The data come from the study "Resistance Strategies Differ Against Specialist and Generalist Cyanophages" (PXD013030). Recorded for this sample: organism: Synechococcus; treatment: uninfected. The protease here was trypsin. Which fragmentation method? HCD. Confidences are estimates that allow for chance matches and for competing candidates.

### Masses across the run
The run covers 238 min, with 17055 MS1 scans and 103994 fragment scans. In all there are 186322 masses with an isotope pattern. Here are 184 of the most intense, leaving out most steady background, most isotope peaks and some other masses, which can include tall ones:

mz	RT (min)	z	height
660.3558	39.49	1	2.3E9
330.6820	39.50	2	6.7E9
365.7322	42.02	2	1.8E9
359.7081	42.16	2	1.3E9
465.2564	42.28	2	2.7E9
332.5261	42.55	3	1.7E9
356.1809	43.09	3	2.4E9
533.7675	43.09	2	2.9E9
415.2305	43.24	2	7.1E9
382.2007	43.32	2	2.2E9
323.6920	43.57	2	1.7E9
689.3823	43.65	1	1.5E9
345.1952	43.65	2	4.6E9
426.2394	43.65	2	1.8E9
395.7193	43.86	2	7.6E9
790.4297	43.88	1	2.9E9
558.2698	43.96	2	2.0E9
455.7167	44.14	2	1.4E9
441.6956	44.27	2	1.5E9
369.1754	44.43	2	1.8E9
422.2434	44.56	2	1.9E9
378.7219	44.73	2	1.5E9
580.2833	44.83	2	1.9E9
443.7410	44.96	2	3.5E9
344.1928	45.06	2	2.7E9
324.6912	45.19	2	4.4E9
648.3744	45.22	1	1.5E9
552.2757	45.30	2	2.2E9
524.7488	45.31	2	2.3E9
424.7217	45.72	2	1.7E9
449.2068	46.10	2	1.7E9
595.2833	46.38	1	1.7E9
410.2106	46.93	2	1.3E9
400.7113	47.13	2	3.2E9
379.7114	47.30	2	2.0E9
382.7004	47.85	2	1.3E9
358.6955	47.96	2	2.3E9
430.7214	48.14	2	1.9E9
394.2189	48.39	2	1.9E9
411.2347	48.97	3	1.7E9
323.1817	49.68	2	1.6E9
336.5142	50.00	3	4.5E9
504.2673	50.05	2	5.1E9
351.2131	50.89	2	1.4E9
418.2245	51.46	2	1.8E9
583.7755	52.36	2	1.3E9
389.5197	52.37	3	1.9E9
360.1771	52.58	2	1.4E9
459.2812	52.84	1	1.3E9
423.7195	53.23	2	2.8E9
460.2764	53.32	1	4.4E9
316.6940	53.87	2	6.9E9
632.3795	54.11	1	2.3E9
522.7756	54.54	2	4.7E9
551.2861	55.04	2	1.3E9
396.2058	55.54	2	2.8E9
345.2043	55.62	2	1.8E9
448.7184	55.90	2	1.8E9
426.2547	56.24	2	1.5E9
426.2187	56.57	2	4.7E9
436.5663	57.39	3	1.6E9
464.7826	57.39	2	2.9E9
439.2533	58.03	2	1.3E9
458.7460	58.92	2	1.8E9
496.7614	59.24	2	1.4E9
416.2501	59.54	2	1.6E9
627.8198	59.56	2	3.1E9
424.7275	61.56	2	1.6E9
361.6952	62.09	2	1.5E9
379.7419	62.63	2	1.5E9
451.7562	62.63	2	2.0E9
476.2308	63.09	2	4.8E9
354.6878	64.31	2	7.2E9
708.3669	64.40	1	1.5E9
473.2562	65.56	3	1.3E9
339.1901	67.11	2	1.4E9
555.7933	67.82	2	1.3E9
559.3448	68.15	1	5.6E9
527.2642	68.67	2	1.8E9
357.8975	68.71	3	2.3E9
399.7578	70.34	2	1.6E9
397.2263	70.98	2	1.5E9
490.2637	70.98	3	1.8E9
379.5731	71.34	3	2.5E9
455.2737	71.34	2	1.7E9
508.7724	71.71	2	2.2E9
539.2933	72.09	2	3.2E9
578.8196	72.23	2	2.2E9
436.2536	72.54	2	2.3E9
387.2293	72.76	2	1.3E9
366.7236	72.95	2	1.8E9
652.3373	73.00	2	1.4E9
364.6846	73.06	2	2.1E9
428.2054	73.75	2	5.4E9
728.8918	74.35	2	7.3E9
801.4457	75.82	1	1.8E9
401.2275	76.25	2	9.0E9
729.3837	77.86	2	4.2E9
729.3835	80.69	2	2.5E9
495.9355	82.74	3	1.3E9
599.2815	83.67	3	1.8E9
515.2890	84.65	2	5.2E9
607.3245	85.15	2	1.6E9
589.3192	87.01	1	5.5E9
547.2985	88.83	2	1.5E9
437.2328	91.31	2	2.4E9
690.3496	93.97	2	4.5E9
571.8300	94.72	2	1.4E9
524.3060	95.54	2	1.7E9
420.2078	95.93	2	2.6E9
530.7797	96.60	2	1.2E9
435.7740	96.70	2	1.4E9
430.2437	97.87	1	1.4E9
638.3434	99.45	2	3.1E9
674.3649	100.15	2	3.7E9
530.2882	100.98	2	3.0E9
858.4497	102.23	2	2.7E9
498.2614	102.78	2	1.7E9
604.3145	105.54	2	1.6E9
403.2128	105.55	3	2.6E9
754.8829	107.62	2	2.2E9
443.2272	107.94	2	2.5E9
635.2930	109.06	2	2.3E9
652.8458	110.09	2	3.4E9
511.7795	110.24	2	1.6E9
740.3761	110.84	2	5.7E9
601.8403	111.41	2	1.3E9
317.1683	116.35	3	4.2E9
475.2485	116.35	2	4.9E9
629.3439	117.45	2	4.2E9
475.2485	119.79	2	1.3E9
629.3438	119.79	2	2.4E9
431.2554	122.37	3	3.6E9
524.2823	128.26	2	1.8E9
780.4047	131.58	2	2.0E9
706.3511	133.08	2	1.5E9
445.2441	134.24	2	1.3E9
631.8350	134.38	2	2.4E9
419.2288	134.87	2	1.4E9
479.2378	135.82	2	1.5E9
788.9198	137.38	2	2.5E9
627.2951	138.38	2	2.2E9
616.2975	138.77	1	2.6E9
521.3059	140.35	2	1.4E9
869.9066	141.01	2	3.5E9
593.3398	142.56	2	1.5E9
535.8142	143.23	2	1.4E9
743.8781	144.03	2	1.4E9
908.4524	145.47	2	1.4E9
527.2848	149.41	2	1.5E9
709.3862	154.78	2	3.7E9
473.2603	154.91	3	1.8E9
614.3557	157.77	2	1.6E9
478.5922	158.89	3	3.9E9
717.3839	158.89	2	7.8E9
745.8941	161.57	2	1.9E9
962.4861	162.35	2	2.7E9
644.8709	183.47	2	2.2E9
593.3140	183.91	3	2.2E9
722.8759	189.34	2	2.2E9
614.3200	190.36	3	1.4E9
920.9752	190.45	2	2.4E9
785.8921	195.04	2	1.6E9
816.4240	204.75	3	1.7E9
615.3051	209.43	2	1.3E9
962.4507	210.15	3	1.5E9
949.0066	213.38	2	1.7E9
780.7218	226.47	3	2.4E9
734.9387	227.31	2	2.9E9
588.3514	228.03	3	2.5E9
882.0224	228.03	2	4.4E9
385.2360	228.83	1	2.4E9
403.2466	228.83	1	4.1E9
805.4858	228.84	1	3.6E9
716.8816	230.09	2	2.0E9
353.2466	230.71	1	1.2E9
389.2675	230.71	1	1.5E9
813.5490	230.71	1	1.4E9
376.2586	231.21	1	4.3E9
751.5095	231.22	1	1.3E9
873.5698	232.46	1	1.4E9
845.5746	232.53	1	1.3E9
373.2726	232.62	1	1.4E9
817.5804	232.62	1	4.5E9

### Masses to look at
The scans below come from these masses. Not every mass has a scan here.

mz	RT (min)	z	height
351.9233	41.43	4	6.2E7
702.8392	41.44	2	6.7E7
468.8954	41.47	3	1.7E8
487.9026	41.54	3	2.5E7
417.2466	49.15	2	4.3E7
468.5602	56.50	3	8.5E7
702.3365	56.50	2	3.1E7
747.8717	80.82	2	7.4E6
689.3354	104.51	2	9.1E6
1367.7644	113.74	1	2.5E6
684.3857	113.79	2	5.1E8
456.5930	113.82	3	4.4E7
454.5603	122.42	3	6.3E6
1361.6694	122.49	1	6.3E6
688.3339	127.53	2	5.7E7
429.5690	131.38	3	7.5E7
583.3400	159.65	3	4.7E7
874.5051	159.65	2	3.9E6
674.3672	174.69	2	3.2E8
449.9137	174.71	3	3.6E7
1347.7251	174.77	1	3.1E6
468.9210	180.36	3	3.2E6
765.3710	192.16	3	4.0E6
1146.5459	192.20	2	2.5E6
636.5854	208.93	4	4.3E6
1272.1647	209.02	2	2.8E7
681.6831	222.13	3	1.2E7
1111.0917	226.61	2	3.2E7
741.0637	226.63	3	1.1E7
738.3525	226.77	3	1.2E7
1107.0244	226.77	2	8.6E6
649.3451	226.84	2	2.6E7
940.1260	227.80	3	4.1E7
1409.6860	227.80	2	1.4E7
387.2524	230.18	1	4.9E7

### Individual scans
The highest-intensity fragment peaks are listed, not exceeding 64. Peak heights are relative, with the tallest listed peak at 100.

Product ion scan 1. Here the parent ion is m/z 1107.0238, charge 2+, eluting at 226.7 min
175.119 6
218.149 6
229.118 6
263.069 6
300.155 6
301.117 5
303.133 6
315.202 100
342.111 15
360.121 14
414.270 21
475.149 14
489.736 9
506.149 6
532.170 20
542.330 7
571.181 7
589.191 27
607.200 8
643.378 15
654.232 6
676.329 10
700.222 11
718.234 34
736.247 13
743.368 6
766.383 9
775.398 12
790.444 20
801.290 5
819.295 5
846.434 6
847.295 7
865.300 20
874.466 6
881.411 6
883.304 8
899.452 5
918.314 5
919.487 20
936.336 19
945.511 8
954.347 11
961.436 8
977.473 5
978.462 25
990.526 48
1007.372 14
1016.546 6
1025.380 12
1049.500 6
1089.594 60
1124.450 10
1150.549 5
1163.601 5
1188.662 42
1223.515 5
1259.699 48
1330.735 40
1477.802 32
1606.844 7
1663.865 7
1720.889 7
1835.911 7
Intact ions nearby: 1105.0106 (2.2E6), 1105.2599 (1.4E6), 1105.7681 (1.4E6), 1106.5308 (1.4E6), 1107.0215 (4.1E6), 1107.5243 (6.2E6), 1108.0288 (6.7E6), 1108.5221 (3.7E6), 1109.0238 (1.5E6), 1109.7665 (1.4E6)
Identified fragments: 218.15 = y2, 315.20 = y3, 414.27 = y4, 542.33 = y5, 643.38 = y6, 790.44 = y7, 919.49 = y8, 990.53 = y9, 1089.59 = y10, 1188.66 = y11, 1259.70 = y12, 1330.74 = y13, 1477.80 = y14, 1606.84 = y15, 1663.87 = y16, 1720.89 = y17, 1835.91 = y18, 607.20 = b6, 736.25 = b7, 883.30 = b8, 954.35 = b9, 1025.38 = b10, 1124.45 = b11, 1223.52 = b12, 360.12 = b3-H2O, 475.15 = b4-H2O, 532.17 = b5-H2O, 589.19 = b6-H2O, 718.23 = b7-H2O, 865.30 = b8-H2O, 936.34 = b9-H2O, 1007.37 = b10-H2O, 263.07 = int. M(+15.99)D, 300.16 = int. VAE
Proposed peptide: ETM(+15.99)DGGEFAAVVAEFTQVPAK
Reliability: 0.99
Other candidates: none close

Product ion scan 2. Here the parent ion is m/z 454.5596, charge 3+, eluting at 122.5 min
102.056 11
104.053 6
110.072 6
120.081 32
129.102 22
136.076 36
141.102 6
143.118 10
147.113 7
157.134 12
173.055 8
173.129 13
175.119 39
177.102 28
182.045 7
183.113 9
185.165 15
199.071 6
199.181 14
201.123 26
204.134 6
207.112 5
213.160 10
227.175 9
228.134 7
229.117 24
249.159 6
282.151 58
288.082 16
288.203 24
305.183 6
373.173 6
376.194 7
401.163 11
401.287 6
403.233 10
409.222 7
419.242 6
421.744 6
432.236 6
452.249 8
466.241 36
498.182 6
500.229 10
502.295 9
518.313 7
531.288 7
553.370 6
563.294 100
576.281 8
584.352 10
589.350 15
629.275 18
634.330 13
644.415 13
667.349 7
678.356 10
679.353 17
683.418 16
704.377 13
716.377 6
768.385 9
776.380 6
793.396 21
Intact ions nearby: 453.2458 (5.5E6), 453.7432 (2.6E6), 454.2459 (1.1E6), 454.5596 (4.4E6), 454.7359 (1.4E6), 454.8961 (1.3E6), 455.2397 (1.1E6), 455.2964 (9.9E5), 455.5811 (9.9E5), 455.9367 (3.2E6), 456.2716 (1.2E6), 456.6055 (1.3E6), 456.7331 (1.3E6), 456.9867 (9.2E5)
Identified fragments: 175.12 = y1, 409.22 = y3, 466.24 = y4, 563.29 = y5, 282.15 = y5(2+), 634.33 = y6, 173.06 = b2, 288.08 = b3, 401.16 = b4, 629.28 = b6, 716.38 = y7-NH3, 373.17 = a4, 102.06 = imm E, 136.08 = imm Y
Proposed peptide: DGDLVEVAPGYAR
Reliability: 0.99
Other candidates: none close

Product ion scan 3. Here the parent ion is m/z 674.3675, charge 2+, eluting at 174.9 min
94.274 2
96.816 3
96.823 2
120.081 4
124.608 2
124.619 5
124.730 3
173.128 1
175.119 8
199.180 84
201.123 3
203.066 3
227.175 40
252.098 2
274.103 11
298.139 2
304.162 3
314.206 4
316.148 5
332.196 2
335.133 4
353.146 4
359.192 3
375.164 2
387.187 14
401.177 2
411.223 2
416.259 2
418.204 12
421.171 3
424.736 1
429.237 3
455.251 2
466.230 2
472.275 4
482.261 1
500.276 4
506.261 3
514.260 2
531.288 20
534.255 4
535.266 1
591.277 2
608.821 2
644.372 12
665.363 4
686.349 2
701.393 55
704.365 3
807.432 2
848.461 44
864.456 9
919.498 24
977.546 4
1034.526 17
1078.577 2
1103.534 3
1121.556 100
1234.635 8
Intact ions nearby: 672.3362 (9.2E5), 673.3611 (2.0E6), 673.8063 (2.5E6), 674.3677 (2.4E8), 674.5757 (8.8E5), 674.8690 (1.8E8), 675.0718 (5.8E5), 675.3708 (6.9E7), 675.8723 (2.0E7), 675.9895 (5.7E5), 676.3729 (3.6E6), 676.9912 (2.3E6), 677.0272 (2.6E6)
Identified fragments: 175.12 = y1, 304.16 = y2, 418.20 = y3, 531.29 = y4, 644.37 = y5, 701.39 = y6, 848.46 = y7, 424.74 = y7(2+), 919.50 = y8, 1034.53 = y9, 1121.56 = y10, 1234.64 = y11, 227.18 = b2, 314.21 = b3, 429.24 = b4, 500.28 = b5, 704.37 = b7, 401.18 = y3-NH3, 514.26 = y4-NH3, 608.82 = y11-H2O(2+), 411.22 = b4-H2O, 482.26 = b5-H2O, 686.35 = b7-H2O, 199.18 = a2, 472.28 = a5, 665.36 = parent-H2O(2+), 173.13 = int. LS-CO, 201.12 = int. LS, 203.07 = int. SD, 274.10 = int. SDA, 298.14 = int. LSD-H2O, 316.15 = int. LSD, 387.19 = int. LSDA, 421.17 = int. SDAF, 120.08 = imm F
Proposed peptide: ILSDAFGLINER
Reliability: 0.99
Other candidates: none close

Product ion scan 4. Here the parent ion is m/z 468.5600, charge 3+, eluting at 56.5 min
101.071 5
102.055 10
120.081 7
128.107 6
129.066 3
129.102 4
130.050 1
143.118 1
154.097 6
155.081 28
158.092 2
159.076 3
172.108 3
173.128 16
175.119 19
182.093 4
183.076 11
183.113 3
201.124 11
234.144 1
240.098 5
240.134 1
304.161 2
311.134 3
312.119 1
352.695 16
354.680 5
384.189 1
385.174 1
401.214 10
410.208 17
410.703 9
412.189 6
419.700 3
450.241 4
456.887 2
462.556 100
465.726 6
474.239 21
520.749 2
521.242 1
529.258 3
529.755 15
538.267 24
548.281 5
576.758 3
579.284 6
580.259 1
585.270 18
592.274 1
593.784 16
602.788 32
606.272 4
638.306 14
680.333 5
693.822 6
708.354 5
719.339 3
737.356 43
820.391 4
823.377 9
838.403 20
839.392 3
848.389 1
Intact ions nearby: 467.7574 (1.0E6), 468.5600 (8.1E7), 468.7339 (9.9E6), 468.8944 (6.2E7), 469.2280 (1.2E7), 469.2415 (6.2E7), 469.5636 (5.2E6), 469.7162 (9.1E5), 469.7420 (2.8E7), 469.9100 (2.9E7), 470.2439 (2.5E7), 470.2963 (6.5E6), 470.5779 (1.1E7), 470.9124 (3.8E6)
Identified fragments: 175.12 = y1, 304.16 = y2, 401.21 = y3, 548.28 = y4, 352.70 = y5(2+), 410.21 = y6(2+), 474.24 = y7(2+), 538.27 = y8(2+), 602.79 = y9(2+), 638.31 = y10(2+), 158.09 = y1-NH3, 384.19 = y3-NH3, 465.73 = y7-NH3(2+), 529.26 = y8-H2O(2+), 529.76 = y8-NH3(2+), 593.78 = y9-H2O(2+), 182.09 = b2-H2O, 183.08 = b2-NH3, 311.13 = b3-H2O, 312.12 = b3-NH3, 606.27 = b10-H2O(2+), 101.07 = a1, 172.11 = a2, 462.56 = parent-H2O(3+), 102.06 = imm E, 120.08 = imm F
Proposed peptide: QAEQQDRFPER
Reliability: 0.99
Other candidates: none close
Likely co-fragmented peptide: VTGTEQFR/2 at m/z 469.24, with 201.12 = b2, 579.28 = y4, 680.33 = y5, 737.36 = y6, 838.40 = y7

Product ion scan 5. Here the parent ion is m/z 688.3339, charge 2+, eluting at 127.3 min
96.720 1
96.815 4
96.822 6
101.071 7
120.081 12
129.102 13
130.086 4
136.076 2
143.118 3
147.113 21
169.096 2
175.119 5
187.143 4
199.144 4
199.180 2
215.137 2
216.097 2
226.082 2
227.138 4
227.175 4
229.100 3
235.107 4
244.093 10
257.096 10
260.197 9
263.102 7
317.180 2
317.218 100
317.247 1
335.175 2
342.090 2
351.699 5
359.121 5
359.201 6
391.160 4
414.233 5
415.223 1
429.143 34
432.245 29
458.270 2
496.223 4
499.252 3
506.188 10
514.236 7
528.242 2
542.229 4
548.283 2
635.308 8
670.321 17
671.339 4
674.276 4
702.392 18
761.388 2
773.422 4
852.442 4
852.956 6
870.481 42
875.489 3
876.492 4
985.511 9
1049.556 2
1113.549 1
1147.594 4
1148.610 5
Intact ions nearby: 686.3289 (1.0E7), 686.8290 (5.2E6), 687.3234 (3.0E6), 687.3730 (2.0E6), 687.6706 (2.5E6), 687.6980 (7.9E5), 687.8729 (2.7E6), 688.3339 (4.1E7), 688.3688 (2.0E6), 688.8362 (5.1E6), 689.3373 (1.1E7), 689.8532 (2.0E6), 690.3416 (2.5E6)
Identified fragments: 359.20 = y3, 458.27 = y4, 702.39 = y6, 351.70 = y6(2+), 773.42 = y7, 870.48 = y8, 985.51 = y9, 263.10 = b2, 391.16 = b3, 506.19 = b4, 674.28 = b6, 548.28 = y10-H2O(2+), 235.11 = a2, 359.12 = int. DQD, 101.07 = imm Q, 120.08 = imm F
Proposed peptide: FDQDPAPFVSRP
Reliability: 0.99
Other candidates: none close

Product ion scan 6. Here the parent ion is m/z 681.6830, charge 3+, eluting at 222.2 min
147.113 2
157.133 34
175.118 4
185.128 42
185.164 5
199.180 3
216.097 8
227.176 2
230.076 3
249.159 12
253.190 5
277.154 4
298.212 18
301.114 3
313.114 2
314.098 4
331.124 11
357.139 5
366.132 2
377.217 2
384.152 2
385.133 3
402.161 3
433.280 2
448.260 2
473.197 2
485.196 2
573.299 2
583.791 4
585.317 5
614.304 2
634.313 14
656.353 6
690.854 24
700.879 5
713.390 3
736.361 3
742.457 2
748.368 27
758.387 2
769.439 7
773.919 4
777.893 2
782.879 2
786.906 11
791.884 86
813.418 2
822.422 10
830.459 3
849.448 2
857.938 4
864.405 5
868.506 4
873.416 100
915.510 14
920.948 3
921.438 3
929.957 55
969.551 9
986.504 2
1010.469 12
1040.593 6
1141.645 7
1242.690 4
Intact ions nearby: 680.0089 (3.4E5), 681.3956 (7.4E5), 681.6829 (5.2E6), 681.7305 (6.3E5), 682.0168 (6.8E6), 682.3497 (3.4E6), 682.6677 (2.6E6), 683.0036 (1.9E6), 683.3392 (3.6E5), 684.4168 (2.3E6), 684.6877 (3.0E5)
Identified fragments: no assignments
Proposed peptide: unknown

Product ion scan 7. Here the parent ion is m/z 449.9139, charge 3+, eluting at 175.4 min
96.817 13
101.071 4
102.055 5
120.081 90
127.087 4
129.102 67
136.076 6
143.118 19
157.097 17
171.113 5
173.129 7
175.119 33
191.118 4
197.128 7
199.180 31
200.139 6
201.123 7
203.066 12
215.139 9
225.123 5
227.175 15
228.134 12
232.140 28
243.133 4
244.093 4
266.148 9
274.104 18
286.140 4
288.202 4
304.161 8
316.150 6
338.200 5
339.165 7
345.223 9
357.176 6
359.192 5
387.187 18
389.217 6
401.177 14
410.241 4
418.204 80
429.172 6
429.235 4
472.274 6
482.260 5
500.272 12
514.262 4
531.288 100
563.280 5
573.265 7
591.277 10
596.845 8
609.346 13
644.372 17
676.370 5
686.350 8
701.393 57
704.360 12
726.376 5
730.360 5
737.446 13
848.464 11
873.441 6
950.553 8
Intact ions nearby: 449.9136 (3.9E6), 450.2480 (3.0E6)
The same neutral mass as scan 3, at another charge and at about the same time. Recurring here: scan 3's b7, y1, y2, y3, y4, y5, y6 and y7.
Identified fragments: 175.12 = y1, 304.16 = y2, 418.20 = y3, 531.29 = y4, 266.15 = y4(2+), 644.37 = y5, 701.39 = y6, 848.46 = y7, 227.18 = b2, 429.24 = b4, 500.27 = b5, 704.36 = b7, 401.18 = y3-NH3, 514.26 = y4-NH3, 482.26 = b5-H2O, 686.35 = b7-H2O, 199.18 = a2, 472.27 = a5, 676.37 = a7, 143.12 = int. GL-CO, 171.11 = int. GL, 173.13 = int. LS-CO, 200.14 = int. IN-CO, 201.12 = int. LS, 203.07 = int. SD, 228.13 = int. IN, 244.09 = int. NE, 274.10 = int. SDA, 316.15 = int. LSD, 339.17 = int. INE-H2O, 357.18 = int. INE, 387.19 = int. LSDA, 389.22 = int. AFGL, 102.06 = imm E, 120.08 = imm F
Proposed peptide: ILSDAFGLINER
Reliability: 0.99
Other candidates: none close

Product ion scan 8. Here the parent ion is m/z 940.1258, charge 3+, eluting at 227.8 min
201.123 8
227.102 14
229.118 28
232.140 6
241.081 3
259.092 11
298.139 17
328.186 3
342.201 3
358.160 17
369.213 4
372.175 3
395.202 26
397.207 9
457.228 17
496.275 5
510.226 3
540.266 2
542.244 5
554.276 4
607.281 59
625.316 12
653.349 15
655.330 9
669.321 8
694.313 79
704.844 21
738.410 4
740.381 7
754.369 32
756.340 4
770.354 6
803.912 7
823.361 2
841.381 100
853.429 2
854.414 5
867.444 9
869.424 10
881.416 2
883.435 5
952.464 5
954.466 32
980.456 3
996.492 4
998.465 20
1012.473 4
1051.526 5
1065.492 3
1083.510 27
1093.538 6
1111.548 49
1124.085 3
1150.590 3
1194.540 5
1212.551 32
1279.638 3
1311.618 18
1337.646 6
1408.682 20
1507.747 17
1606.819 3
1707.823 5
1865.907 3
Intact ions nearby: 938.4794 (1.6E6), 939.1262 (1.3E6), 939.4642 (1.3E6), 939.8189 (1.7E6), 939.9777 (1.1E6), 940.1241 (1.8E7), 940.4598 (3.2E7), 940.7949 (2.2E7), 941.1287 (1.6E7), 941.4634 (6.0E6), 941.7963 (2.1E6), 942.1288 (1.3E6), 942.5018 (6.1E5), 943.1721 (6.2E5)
Identified fragments: 232.14 = y2, 395.20 = y3, 510.23 = y4, 607.28 = y5, 694.31 = y6, 841.38 = y7, 954.47 = y8, 1083.51 = y9, 1212.55 = y10, 1311.62 = y11, 1707.82 = y15, 854.41 = y15(2+), 229.12 = b2, 342.20 = b3, 457.23 = b4, 554.28 = b5, 653.35 = b6, 740.38 = b7, 869.42 = b8, 998.47 = b9, 1111.55 = b10, 1337.65 = b12, 1408.68 = b13, 1507.75 = b14, 1606.82 = b15, 1065.49 = y9-H2O, 1194.54 = y10-H2O, 980.46 = b9-H2O, 1093.54 = b10-H2O, 201.12 = a2, 227.10 = int. PE, 241.08 = int. EE-H2O, 259.09 = int. EE, 298.14 = int. PEA, 328.19 = int. VVE, 358.16 = int. ELD, 372.18 = int. EEL, 397.21 = int. PEAV, 496.28 = int. PEAVV, 542.24 = int. PVSEE, 625.32 = int. PEAVVE, 655.33 = int. PVSEEL
Proposed peptide: VELDPVSEELPEAVVEEIFSPDYGR
Reliability: 0.99
Other candidates: none close

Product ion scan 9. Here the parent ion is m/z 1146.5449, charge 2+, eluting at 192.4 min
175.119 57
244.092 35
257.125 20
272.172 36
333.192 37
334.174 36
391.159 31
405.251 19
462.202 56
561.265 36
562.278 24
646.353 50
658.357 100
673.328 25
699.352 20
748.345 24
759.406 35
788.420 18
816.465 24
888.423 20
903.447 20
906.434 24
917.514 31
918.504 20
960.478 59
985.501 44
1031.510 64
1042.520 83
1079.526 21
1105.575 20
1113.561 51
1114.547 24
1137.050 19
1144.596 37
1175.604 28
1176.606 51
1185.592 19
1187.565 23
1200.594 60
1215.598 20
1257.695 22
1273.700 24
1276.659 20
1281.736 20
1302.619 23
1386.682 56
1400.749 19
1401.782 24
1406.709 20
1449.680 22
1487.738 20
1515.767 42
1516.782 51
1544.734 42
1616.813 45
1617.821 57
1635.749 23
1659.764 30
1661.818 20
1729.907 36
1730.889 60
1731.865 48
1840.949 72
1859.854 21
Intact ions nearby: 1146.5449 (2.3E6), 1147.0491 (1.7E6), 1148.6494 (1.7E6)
Identified fragments: 333.19 = y2, 658.36 = y5, 759.41 = y6, 985.50 = y8, 1042.52 = y9, 1113.56 = y10, 1200.59 = y11, 1386.68 = y12, 1487.74 = y13, 1544.73 = y14, 1659.76 = y15, 1859.85 = y17, 334.17 = b3, 562.28 = b5, 748.35 = b7, 906.43 = b9, 888.42 = b9-H2O, 244.09 = int. ADG
Proposed peptide: LGYVEADGTWSAGPETPLDWK
Reliability: 0.99
Other candidates: none close

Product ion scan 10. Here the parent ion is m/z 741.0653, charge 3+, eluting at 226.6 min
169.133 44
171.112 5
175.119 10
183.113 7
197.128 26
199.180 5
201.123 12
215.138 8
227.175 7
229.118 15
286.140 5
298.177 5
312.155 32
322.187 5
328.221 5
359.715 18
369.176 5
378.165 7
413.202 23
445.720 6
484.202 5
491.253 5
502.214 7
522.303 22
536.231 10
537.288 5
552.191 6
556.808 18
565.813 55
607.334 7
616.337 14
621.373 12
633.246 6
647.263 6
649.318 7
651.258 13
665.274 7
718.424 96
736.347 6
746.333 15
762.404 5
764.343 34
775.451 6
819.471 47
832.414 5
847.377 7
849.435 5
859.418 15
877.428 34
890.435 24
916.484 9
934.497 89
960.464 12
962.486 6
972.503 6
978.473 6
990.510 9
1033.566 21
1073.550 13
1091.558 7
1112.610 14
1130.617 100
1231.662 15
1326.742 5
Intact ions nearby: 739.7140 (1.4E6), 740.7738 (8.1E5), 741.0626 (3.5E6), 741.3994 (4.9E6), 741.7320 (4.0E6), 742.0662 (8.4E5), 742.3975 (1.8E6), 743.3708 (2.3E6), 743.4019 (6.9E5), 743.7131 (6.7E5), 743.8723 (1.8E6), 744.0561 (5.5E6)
Identified fragments: 175.12 = y1, 322.19 = y2, 522.30 = y4, 621.37 = y5, 718.42 = y6, 359.72 = y6(2+), 819.47 = y7, 934.50 = y8, 1033.57 = y9, 1130.62 = y10, 565.81 = y10(2+), 1231.66 = y11, 616.34 = y11(2+), 229.12 = b2, 286.14 = b3, 502.21 = b5, 665.27 = b6, 764.34 = b7, 877.43 = b8, 990.51 = b9, 1091.56 = b10, 916.48 = y8-H2O, 1112.61 = y10-H2O, 556.81 = y10-H2O(2+), 607.33 = y11-H2O(2+), 1326.74 = y12-H2O, 369.18 = b4-H2O, 484.20 = b5-H2O, 647.26 = b6-H2O, 746.33 = b7-H2O, 859.42 = b8-H2O, 972.50 = b9-H2O, 1073.55 = b10-H2O, 201.12 = a2, 736.35 = a7, 849.44 = a8, 169.13 = int. PV-CO, 197.13 = int. PV, 199.18 = int. LL-CO, 215.14 = int. LT, 227.18 = int. LL, 298.18 = int. TPV, 312.16 = int. PVD, 328.22 = int. LLT, 378.17 = int. DYV, 413.20 = int. TPVD, 491.25 = int. DYVL
Proposed peptide: LDGTDYVLLTPVDTPVSLFR
Reliability: 0.99
Other candidates: none close

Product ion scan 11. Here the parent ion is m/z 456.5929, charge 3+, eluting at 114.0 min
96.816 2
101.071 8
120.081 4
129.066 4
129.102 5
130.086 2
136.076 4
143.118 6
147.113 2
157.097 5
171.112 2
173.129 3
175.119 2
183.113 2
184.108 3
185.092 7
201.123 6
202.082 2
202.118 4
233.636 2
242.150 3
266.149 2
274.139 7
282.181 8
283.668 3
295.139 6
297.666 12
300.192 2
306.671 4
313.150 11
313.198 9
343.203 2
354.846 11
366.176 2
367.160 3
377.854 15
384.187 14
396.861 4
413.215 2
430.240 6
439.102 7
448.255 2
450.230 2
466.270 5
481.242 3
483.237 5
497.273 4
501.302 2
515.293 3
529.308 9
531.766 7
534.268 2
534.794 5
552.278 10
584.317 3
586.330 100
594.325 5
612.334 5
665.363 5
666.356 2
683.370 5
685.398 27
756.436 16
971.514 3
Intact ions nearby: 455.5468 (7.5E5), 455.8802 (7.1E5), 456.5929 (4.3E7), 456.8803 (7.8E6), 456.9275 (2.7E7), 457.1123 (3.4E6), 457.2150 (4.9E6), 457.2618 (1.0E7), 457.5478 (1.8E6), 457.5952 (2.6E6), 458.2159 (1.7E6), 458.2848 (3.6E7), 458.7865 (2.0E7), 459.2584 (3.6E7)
Identified fragments: 274.14 = y3, 430.24 = y4, 529.31 = y5, 586.33 = y6, 685.40 = y7, 343.20 = y7(2+), 756.44 = y8, 534.79 = y11(2+), 201.12 = b2, 300.19 = b3, 612.33 = b6, 683.37 = b7, 413.22 = y4-NH3, 183.11 = b2-H2O, 282.18 = b3-H2O, 466.27 = b5-H2O, 594.33 = b6-H2O, 665.36 = b7-H2O, 173.13 = a2, 129.10 = int. VG-CO, 143.12 = int. AV-CO, 157.10 = int. VG, 171.11 = int. AV, 185.09 = int. PS, 295.14 = int. PSQ-H2O, 313.15 = int. PSQ, 313.20 = int. GVR, 384.19 = int. PSQA, 101.07 = imm Q
Proposed peptide: ISVPSQAVGVRPSA
Reliability: 0.99
Other candidates: none close

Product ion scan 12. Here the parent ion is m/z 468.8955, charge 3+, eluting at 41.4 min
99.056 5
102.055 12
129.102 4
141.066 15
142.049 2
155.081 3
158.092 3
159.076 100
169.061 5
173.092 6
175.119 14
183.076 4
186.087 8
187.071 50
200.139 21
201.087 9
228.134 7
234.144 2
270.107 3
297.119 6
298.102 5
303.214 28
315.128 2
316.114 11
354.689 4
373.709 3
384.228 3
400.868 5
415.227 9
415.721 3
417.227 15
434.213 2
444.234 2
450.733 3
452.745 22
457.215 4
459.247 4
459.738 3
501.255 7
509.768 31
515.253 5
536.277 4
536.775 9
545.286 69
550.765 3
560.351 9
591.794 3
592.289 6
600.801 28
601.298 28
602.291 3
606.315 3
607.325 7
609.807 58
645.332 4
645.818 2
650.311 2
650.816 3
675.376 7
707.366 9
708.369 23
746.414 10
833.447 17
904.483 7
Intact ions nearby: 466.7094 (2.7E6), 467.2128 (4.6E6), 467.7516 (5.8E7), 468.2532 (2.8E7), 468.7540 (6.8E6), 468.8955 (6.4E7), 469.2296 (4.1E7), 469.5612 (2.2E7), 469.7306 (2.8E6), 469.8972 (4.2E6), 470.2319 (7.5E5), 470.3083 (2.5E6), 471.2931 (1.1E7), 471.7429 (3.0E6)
Identified fragments: 175.12 = y1, 303.21 = y2, 560.35 = y4, 675.38 = y5, 746.41 = y6, 373.71 = y6(2+), 833.45 = y7, 417.23 = y7(2+), 904.48 = y8, 452.75 = y8(2+), 509.77 = y9(2+), 545.29 = y10(2+), 609.81 = y11(2+), 645.33 = y12(2+), 187.07 = b2, 316.11 = b3, 158.09 = y1-NH3, 415.23 = y3-NH3, 444.23 = y8-NH3(2+), 501.26 = y9-NH3(2+), 536.28 = y10-H2O(2+), 536.78 = y10-NH3(2+), 600.80 = y11-H2O(2+), 601.30 = y11-NH3(2+), 169.06 = b2-H2O, 298.10 = b3-H2O, 159.08 = a2, 173.09 = int. AE-CO, 183.08 = int. AE-H2O, 186.09 = int. AN, 201.09 = int. AE, 297.12 = int. EAN-H2O, 315.13 = int. EAN, 102.06 = imm E
Proposed peptide: DAEANASADKEKR
Reliability: 0.99
Other candidates: none close

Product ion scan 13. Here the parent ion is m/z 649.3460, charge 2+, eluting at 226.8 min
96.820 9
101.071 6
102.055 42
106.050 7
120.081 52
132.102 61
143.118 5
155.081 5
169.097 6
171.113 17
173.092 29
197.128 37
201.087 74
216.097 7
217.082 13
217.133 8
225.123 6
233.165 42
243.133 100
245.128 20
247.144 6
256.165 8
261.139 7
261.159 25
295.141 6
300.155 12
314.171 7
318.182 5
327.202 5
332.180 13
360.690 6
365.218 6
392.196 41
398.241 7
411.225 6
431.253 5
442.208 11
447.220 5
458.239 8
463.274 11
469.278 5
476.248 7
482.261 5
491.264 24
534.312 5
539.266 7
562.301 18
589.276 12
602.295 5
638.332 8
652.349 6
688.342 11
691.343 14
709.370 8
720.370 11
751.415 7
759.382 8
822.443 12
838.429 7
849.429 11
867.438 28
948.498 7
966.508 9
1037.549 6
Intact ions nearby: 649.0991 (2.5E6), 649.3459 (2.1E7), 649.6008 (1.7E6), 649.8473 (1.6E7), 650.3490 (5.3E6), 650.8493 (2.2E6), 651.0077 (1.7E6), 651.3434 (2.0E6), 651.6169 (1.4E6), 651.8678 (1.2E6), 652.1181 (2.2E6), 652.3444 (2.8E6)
Identified fragments: 132.10 = y1, 261.14 = y2, 332.18 = y3, 431.25 = y4, 822.44 = y7, 261.16 = b2, 476.25 = b4, 720.37 = b6, 867.44 = b7, 966.51 = b8, 1037.55 = b9, 243.13 = y2-H2O, 314.17 = y3-H2O, 458.24 = b4-H2O, 849.43 = b7-H2O, 948.50 = b8-H2O, 233.17 = a2, 143.12 = int. VA-CO, 171.11 = int. VA, 173.09 = int. AE-CO, 201.09 = int. AE, 216.10 = int. SQ, 217.13 = int. PF-CO, 245.13 = int. PF, 247.14 = int. FV, 295.14 = int. FF, 300.16 = int. VAE, 318.18 = int. FVA, 392.20 = int. PFF, 447.22 = int. FVAE, 491.26 = int. PFFV, 562.30 = int. PFFVA, 691.34 = int. PFFVAE, 101.07 = imm Q, 102.06 = imm E, 120.08 = imm F
Proposed peptide: FLSQPFFVAEI
Reliability: 0.99
Other candidates: none close

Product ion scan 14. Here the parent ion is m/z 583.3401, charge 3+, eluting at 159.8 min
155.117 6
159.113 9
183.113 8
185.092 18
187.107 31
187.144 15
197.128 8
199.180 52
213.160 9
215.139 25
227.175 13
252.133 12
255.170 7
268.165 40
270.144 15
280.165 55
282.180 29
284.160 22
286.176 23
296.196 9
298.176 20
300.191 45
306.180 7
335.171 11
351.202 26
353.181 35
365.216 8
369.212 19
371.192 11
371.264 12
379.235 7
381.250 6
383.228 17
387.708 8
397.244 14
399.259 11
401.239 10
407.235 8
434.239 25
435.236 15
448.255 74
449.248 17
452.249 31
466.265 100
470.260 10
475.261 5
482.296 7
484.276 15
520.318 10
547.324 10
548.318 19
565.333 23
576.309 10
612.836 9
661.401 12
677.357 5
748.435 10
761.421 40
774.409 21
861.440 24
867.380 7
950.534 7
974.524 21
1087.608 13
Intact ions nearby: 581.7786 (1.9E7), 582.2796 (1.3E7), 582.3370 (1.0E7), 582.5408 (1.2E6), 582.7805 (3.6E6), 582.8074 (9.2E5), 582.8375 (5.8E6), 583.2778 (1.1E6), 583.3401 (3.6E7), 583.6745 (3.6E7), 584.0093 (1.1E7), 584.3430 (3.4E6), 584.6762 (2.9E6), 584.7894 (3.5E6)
Identified fragments: 475.26 = y4, 576.31 = y5, 677.36 = y6, 774.41 = y7, 387.71 = y7(2+), 861.44 = y8, 974.52 = y9, 1087.61 = y10, 612.84 = y11(2+), 761.42 = y14(2+), 227.18 = b2, 661.40 = b6, 199.18 = a2
Proposed peptide: LIPSLHLLSPTTATQR
Reliability: 0.99
Other candidates: none close

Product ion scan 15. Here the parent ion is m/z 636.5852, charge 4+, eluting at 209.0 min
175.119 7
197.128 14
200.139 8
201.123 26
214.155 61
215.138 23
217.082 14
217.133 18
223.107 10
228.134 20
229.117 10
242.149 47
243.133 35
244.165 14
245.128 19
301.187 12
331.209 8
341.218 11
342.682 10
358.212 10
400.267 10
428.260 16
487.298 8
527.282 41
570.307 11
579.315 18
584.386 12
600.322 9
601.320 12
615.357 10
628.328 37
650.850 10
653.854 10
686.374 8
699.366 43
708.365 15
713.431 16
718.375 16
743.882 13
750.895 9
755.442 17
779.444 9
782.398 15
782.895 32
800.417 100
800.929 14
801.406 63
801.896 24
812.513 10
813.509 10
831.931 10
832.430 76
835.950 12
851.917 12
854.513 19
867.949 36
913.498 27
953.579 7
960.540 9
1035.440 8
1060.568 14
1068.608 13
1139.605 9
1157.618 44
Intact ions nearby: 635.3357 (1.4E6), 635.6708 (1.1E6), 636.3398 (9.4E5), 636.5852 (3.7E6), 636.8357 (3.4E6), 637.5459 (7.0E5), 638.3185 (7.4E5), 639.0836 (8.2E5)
Identified fragments: 244.17 = y2, 301.19 = y3, 527.28 = y5, 628.33 = y6, 699.37 = y7, 800.42 = y8, 913.50 = y9, 1060.57 = y10, 1157.62 = y11, 579.32 = y11(2+), 243.13 = b2, 601.32 = b6, 782.40 = y8-H2O, 1139.61 = y11-H2O, 570.31 = y11-H2O(2+), 215.14 = a2, 341.22 = int. INL, 358.21 = int. LPF
Proposed peptide: IELSSATQSEINLPFITATPEGPK
Reliability: 0.90
Other candidates: none close

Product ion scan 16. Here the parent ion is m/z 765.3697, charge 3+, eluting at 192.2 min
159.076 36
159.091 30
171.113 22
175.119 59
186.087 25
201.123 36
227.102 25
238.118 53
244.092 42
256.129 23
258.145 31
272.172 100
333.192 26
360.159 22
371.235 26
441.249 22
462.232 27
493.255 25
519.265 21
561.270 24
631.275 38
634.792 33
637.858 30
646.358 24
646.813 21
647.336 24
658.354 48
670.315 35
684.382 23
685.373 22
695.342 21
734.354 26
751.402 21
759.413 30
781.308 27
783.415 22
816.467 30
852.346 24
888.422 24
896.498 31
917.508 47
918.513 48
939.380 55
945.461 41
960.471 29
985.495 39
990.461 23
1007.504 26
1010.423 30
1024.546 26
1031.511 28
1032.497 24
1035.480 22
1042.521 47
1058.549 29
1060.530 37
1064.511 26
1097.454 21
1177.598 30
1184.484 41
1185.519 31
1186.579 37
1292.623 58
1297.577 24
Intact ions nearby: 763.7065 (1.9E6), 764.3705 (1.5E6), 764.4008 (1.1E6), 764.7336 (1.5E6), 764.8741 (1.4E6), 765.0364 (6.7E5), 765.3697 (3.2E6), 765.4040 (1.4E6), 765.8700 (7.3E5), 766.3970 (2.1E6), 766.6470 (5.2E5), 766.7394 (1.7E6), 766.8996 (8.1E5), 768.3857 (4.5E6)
Identified fragments: 333.19 = y2, 658.35 = y5, 759.41 = y6, 985.50 = y8, 493.26 = y8(2+), 1042.52 = y9, 171.11 = b2, 888.42 = b9-H2O, 159.09 = imm W
Proposed peptide: LGYVEADGTWSAGPETPLDWK selected as M+2
Reliability: 0.90
Other candidates: none close

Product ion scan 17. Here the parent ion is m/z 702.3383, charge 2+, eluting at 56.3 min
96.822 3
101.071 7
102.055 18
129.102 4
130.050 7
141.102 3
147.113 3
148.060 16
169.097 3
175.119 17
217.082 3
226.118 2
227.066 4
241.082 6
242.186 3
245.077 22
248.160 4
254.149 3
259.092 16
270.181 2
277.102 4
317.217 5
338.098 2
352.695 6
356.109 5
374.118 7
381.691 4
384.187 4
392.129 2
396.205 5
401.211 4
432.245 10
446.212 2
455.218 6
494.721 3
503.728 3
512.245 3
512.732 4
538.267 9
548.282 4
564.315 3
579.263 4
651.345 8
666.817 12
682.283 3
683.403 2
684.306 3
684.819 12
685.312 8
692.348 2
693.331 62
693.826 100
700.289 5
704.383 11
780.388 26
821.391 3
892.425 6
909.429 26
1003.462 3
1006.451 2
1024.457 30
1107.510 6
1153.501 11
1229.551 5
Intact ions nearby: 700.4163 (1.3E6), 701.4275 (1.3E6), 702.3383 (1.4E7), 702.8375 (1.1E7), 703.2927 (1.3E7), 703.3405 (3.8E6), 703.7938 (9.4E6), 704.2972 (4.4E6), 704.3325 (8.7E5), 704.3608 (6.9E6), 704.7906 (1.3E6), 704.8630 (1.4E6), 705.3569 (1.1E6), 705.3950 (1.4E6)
The same neutral mass as scan 4, at another charge and at about the same time. Recurring here: that scan's y1, y3, y4, y5(2+) and y8(2+).
Identified fragments: 175.12 = y1, 401.21 = y3, 548.28 = y4, 704.38 = y5, 352.70 = y5(2+), 538.27 = y8(2+), 700.29 = b6, 1003.46 = b8, 1229.55 = b10, 384.19 = y3-NH3, 682.28 = b6-H2O, 101.07 = a1, 693.33 = parent-H2O(2+), 693.83 = parent-NH3(2+), 102.06 = imm E
Proposed peptide: QAEQQDRFPER
Reliability: 0.95
Other candidates: none close

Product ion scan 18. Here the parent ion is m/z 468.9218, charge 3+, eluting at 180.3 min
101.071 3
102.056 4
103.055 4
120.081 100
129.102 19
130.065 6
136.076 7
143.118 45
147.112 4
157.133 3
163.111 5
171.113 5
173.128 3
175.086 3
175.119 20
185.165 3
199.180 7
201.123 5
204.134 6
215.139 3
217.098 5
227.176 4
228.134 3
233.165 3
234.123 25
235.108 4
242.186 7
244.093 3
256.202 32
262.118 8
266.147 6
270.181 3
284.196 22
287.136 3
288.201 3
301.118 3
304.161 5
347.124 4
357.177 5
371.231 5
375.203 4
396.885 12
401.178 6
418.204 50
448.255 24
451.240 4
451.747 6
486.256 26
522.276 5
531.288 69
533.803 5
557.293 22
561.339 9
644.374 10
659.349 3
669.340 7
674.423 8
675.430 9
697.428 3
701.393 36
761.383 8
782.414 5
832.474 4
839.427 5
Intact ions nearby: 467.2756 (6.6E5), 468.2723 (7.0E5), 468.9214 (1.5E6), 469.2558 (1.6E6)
Relative to scan 3, this peptide measures about 57.02 Da heavier. Recurring here: that scan's y1, y2, y3, y4, y5 and y6. Moved by the same mass: that scan's b2 to 284.20, b3 to 371.23, b4 to 486.26, b5 to 557.29, b7 to 761.38.
Identified fragments: 175.12 = y1, 304.16 = y2, 418.20 = y3, 531.29 = y4, 266.15 = y4(2+), 644.37 = y5, 701.39 = y6, 171.11 = b1, 284.20 = b2, 371.23 = b3, 486.26 = b4, 557.29 = b5, 761.38 = b7, 287.14 = y2-NH3, 401.18 = y3-NH3, 143.12 = a1, 256.20 = a2, 173.13 = int. LS-CO, 199.18 = int. LI-CO, 201.12 = int. LS, 227.18 = int. LI, 228.13 = int. IN, 244.09 = int. NE, 357.18 = int. INE, 102.06 = imm E, 120.08 = imm F
Proposed peptide: (+57.02)-ILSDAFGLINER
Reliability: 0.90
Other candidates: none close

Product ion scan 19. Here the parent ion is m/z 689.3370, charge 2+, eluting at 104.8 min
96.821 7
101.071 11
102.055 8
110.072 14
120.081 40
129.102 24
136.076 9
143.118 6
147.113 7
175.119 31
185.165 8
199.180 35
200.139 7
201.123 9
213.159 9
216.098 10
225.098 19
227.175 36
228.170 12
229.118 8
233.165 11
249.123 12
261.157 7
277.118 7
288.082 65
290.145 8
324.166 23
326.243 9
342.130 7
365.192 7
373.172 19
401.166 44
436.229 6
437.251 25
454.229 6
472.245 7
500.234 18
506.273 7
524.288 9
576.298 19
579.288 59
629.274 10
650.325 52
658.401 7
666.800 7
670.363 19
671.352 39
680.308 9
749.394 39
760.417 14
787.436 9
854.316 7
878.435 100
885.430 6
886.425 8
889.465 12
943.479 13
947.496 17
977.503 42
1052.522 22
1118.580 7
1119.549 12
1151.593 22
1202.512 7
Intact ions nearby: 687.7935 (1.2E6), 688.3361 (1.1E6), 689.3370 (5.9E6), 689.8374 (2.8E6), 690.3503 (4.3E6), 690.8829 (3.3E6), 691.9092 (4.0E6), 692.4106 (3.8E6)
Relative to scan 2, the neutral mass is about 16.00 Da heavier. Recurring here: scan 2's b3, b4, b6 and y1. Moved by the same mass: scan 2's y5 to 579.29, y6 to 650.33.
Identified fragments: 175.12 = y1, 579.29 = y5, 650.33 = y6, 749.39 = y7, 878.44 = y8, 977.50 = y9, 288.08 = b3, 401.17 = b4, 500.23 = b5, 629.27 = b6, 373.17 = a4, 185.17 = int. LV-CO, 201.12 = int. DL-CO, 213.16 = int. LV, 229.12 = int. DL, 102.06 = imm E, 136.08 = imm Y
Proposed peptide: DGDLVEVAP(+15.99)GYAR
Reliability: 0.70
Other candidates: none close

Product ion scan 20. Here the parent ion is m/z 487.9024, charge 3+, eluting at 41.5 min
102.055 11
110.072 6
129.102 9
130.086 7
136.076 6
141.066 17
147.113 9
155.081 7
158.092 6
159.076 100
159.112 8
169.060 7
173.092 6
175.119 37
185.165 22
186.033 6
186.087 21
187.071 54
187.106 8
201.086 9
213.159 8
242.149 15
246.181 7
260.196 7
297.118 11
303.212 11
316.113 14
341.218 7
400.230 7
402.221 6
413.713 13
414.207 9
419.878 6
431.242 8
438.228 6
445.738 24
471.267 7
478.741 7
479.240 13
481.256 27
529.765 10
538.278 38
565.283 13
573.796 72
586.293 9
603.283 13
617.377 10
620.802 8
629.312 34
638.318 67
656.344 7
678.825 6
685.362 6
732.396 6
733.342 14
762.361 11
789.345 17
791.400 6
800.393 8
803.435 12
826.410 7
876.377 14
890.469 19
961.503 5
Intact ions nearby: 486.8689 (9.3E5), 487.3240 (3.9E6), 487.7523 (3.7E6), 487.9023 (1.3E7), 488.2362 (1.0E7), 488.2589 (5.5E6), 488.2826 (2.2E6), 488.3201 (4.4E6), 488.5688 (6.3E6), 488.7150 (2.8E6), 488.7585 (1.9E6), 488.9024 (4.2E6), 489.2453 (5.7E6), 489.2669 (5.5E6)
Identified fragments: 175.12 = y1, 303.21 = y2, 617.38 = y4, 732.40 = y5, 803.44 = y6, 402.22 = y6(2+), 890.47 = y7, 445.74 = y7(2+), 961.50 = y8, 481.26 = y8(2+), 538.28 = y9(2+), 573.80 = y10(2+), 638.32 = y11(2+), 187.07 = b2, 316.11 = b3, 158.09 = y1-NH3, 471.27 = y3-H2O, 529.77 = y9-NH3(2+), 565.28 = y10-NH3(2+), 629.31 = y11-H2O(2+), 169.06 = b2-H2O, 159.08 = a2, 173.09 = int. AE-CO, 186.09 = int. AN, 201.09 = int. AE, 102.06 = imm E
Proposed peptide: DAEANASADKE(+57.02)KR
Reliability: 0.45
Other candidates: DAEANASADK(+57.02)EKR (prob. 0.20); DAEANASADKEK(+57.02)R (prob. 0.10)

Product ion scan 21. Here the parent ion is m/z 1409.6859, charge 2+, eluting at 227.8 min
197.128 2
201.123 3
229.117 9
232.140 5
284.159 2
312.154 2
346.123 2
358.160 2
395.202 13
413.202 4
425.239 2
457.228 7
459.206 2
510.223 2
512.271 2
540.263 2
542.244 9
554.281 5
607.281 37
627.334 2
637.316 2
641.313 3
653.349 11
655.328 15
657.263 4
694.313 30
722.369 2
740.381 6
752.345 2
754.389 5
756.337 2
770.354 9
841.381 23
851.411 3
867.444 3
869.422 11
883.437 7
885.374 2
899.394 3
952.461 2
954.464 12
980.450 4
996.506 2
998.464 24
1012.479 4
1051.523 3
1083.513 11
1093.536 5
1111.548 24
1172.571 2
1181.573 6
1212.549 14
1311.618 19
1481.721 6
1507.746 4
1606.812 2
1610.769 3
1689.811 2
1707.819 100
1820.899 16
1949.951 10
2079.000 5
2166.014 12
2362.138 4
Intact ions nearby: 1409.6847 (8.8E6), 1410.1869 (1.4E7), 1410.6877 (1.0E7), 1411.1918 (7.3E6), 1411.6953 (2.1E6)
Same neutral mass as scan 8, in a different charge state and at about the same time. Shared peaks include scan 8's y5, y6, y7, y8, y9, y10, y11 and y15.
Identified fragments: 232.14 = y2, 395.20 = y3, 607.28 = y5, 694.31 = y6, 841.38 = y7, 954.46 = y8, 1083.51 = y9, 1212.55 = y10, 1311.62 = y11, 1481.72 = y13, 1610.77 = y14, 1707.82 = y15, 1820.90 = y16, 1949.95 = y17, 2079.00 = y18, 2166.01 = y19, 2362.14 = y21, 1181.57 = y21(2+), 229.12 = b2, 457.23 = b4, 554.28 = b5, 653.35 = b6, 740.38 = b7, 869.42 = b8, 998.46 = b9, 1111.55 = b10, 1507.75 = b14, 1606.81 = b15, 1689.81 = y15-H2O, 1172.57 = y21-H2O(2+), 722.37 = b7-H2O, 851.41 = b8-H2O, 980.45 = b9-H2O, 1093.54 = b10-H2O, 201.12 = a2, 197.13 = int. PV, 284.16 = int. PVS, 312.15 = int. DPV, 346.12 = int. SEE, 358.16 = int. ELD, 413.20 = int. PVSE, 425.24 = int. LDPV, 459.21 = int. SEEL, 542.24 = int. PVSEE, 655.33 = int. PVSEEL
Proposed peptide: VELDPVSEELPEAVVEEIFSPDYGR
Reliability: 0.99
Other candidates: none close

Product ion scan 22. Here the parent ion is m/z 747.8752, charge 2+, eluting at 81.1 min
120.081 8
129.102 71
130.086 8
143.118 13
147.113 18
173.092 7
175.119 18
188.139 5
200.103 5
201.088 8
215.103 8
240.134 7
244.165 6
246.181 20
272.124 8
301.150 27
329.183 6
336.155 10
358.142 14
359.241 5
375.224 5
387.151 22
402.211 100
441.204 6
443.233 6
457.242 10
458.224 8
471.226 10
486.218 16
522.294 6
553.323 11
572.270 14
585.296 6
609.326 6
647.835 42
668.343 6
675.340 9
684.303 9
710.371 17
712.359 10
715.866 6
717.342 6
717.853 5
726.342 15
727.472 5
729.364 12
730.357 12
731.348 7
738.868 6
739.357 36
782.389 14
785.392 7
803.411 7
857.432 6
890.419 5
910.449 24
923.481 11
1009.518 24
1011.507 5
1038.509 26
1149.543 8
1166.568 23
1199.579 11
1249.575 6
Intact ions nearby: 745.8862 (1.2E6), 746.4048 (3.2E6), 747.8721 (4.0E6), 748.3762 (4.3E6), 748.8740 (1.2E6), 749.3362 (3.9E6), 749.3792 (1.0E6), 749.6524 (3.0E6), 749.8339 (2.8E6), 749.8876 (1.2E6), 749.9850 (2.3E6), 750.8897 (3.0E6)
Identified fragments: 147.11 = y1, 246.18 = y2, 375.22 = y3, 522.29 = y4, 609.33 = y5, 710.37 = y6, 923.48 = y8, 1038.51 = y9, 1166.57 = y10, 647.84 = y11(2+), 712.36 = y12(2+), 201.09 = b2, 329.18 = b3, 457.24 = b4, 572.27 = b5, 785.39 = b7, 1249.58 = b11, 129.10 = y1-H2O, 130.09 = y1-NH3, 1149.54 = y10-NH3, 173.09 = a2, 738.87 = parent-H2O(2+), 739.36 = parent-NH3(2+), 336.16 = int. TSF, 120.08 = imm F
Proposed peptide: AEKQDNVTSFEVK
Reliability: 0.99
Other candidates: none close
Likely co-fragmented peptide: GDVDVVQNDGHALR/2 at m/z 747.87, with 175.12 = y1, 272.12 = b3, 359.24 = y3, 387.15 = b4, 486.22 = b5, 553.32 = y5, 782.39 = y7, 910.45 = y8, 1009.52 = y9

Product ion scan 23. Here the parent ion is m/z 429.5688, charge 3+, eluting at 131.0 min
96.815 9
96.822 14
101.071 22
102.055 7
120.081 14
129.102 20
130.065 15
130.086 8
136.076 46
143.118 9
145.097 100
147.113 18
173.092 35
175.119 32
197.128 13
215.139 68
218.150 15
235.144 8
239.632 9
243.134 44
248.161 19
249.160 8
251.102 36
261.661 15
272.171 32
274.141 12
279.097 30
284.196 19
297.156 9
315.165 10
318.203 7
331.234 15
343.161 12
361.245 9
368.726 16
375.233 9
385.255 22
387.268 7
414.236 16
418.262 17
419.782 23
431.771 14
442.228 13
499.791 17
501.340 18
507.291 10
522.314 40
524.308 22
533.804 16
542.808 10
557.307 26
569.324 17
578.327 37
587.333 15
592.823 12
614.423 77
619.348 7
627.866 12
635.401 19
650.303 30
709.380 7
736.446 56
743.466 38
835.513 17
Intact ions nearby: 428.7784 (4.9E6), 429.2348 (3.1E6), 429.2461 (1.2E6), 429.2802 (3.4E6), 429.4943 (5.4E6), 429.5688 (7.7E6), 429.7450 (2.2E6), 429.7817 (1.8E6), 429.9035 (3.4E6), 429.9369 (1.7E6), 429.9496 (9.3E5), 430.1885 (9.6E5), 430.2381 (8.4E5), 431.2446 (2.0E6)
Identified fragments: 175.12 = y1, 272.17 = y2, 385.26 = y3, 522.31 = y4, 261.66 = y4(2+), 635.40 = y5, 318.20 = y5(2+), 736.45 = y6, 368.73 = y6(2+), 835.51 = y7, 418.26 = y7(2+), 499.79 = y8(2+), 557.31 = y9(2+), 592.82 = y10(2+), 173.09 = b2, 145.10 = a2, 136.08 = imm Y
Proposed peptide: TADYVTLHIPR selected as M+1
Reliability: 0.90
Other candidates: none close

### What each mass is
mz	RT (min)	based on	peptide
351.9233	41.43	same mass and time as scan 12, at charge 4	DAEANASADKEKR
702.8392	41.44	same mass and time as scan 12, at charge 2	DAEANASADKEKR
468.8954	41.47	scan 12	DAEANASADKEKR
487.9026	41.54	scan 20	DAEANASADKE(+57.02)KR (only a guess)
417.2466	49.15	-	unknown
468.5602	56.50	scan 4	QAEQQDRFPER
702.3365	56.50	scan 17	QAEQQDRFPER
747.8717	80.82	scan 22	AEKQDNVTSFEVK
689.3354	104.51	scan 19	DGDLVEVAP(+15.99)GYAR (uncertain)
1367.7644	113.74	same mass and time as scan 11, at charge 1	ISVPSQAVGVRPSA
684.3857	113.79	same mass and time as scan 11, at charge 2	ISVPSQAVGVRPSA
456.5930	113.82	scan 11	ISVPSQAVGVRPSA
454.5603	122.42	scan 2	DGDLVEVAPGYAR
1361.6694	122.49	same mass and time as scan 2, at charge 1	DGDLVEVAPGYAR
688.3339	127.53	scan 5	FDQDPAPFVSRP
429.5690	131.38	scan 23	TADYVTLHIPR selected as M+1
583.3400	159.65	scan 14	LIPSLHLLSPTTATQR
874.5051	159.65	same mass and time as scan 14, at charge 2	LIPSLHLLSPTTATQR
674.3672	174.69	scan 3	ILSDAFGLINER
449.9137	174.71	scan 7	ILSDAFGLINER
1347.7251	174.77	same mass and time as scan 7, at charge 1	ILSDAFGLINER
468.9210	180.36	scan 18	(+57.02)-ILSDAFGLINER
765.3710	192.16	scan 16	LGYVEADGTWSAGPETPLDWK selected as M+2
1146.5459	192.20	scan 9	LGYVEADGTWSAGPETPLDWK
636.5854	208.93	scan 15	IELSSATQSEINLPFITATPEGPK
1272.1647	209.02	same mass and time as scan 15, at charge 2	IELSSATQSEINLPFITATPEGPK
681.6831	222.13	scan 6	unknown
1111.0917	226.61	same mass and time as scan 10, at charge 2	LDGTDYVLLTPVDTPVSLFR
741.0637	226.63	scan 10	LDGTDYVLLTPVDTPVSLFR
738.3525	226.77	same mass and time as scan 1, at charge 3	ETM(+15.99)DGGEFAAVVAEFTQVPAK
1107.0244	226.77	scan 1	ETM(+15.99)DGGEFAAVVAEFTQVPAK
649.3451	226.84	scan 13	FLSQPFFVAEI
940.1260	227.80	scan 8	VELDPVSEELPEAVVEEIFSPDYGR
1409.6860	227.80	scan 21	VELDPVSEELPEAVVEEIFSPDYGR
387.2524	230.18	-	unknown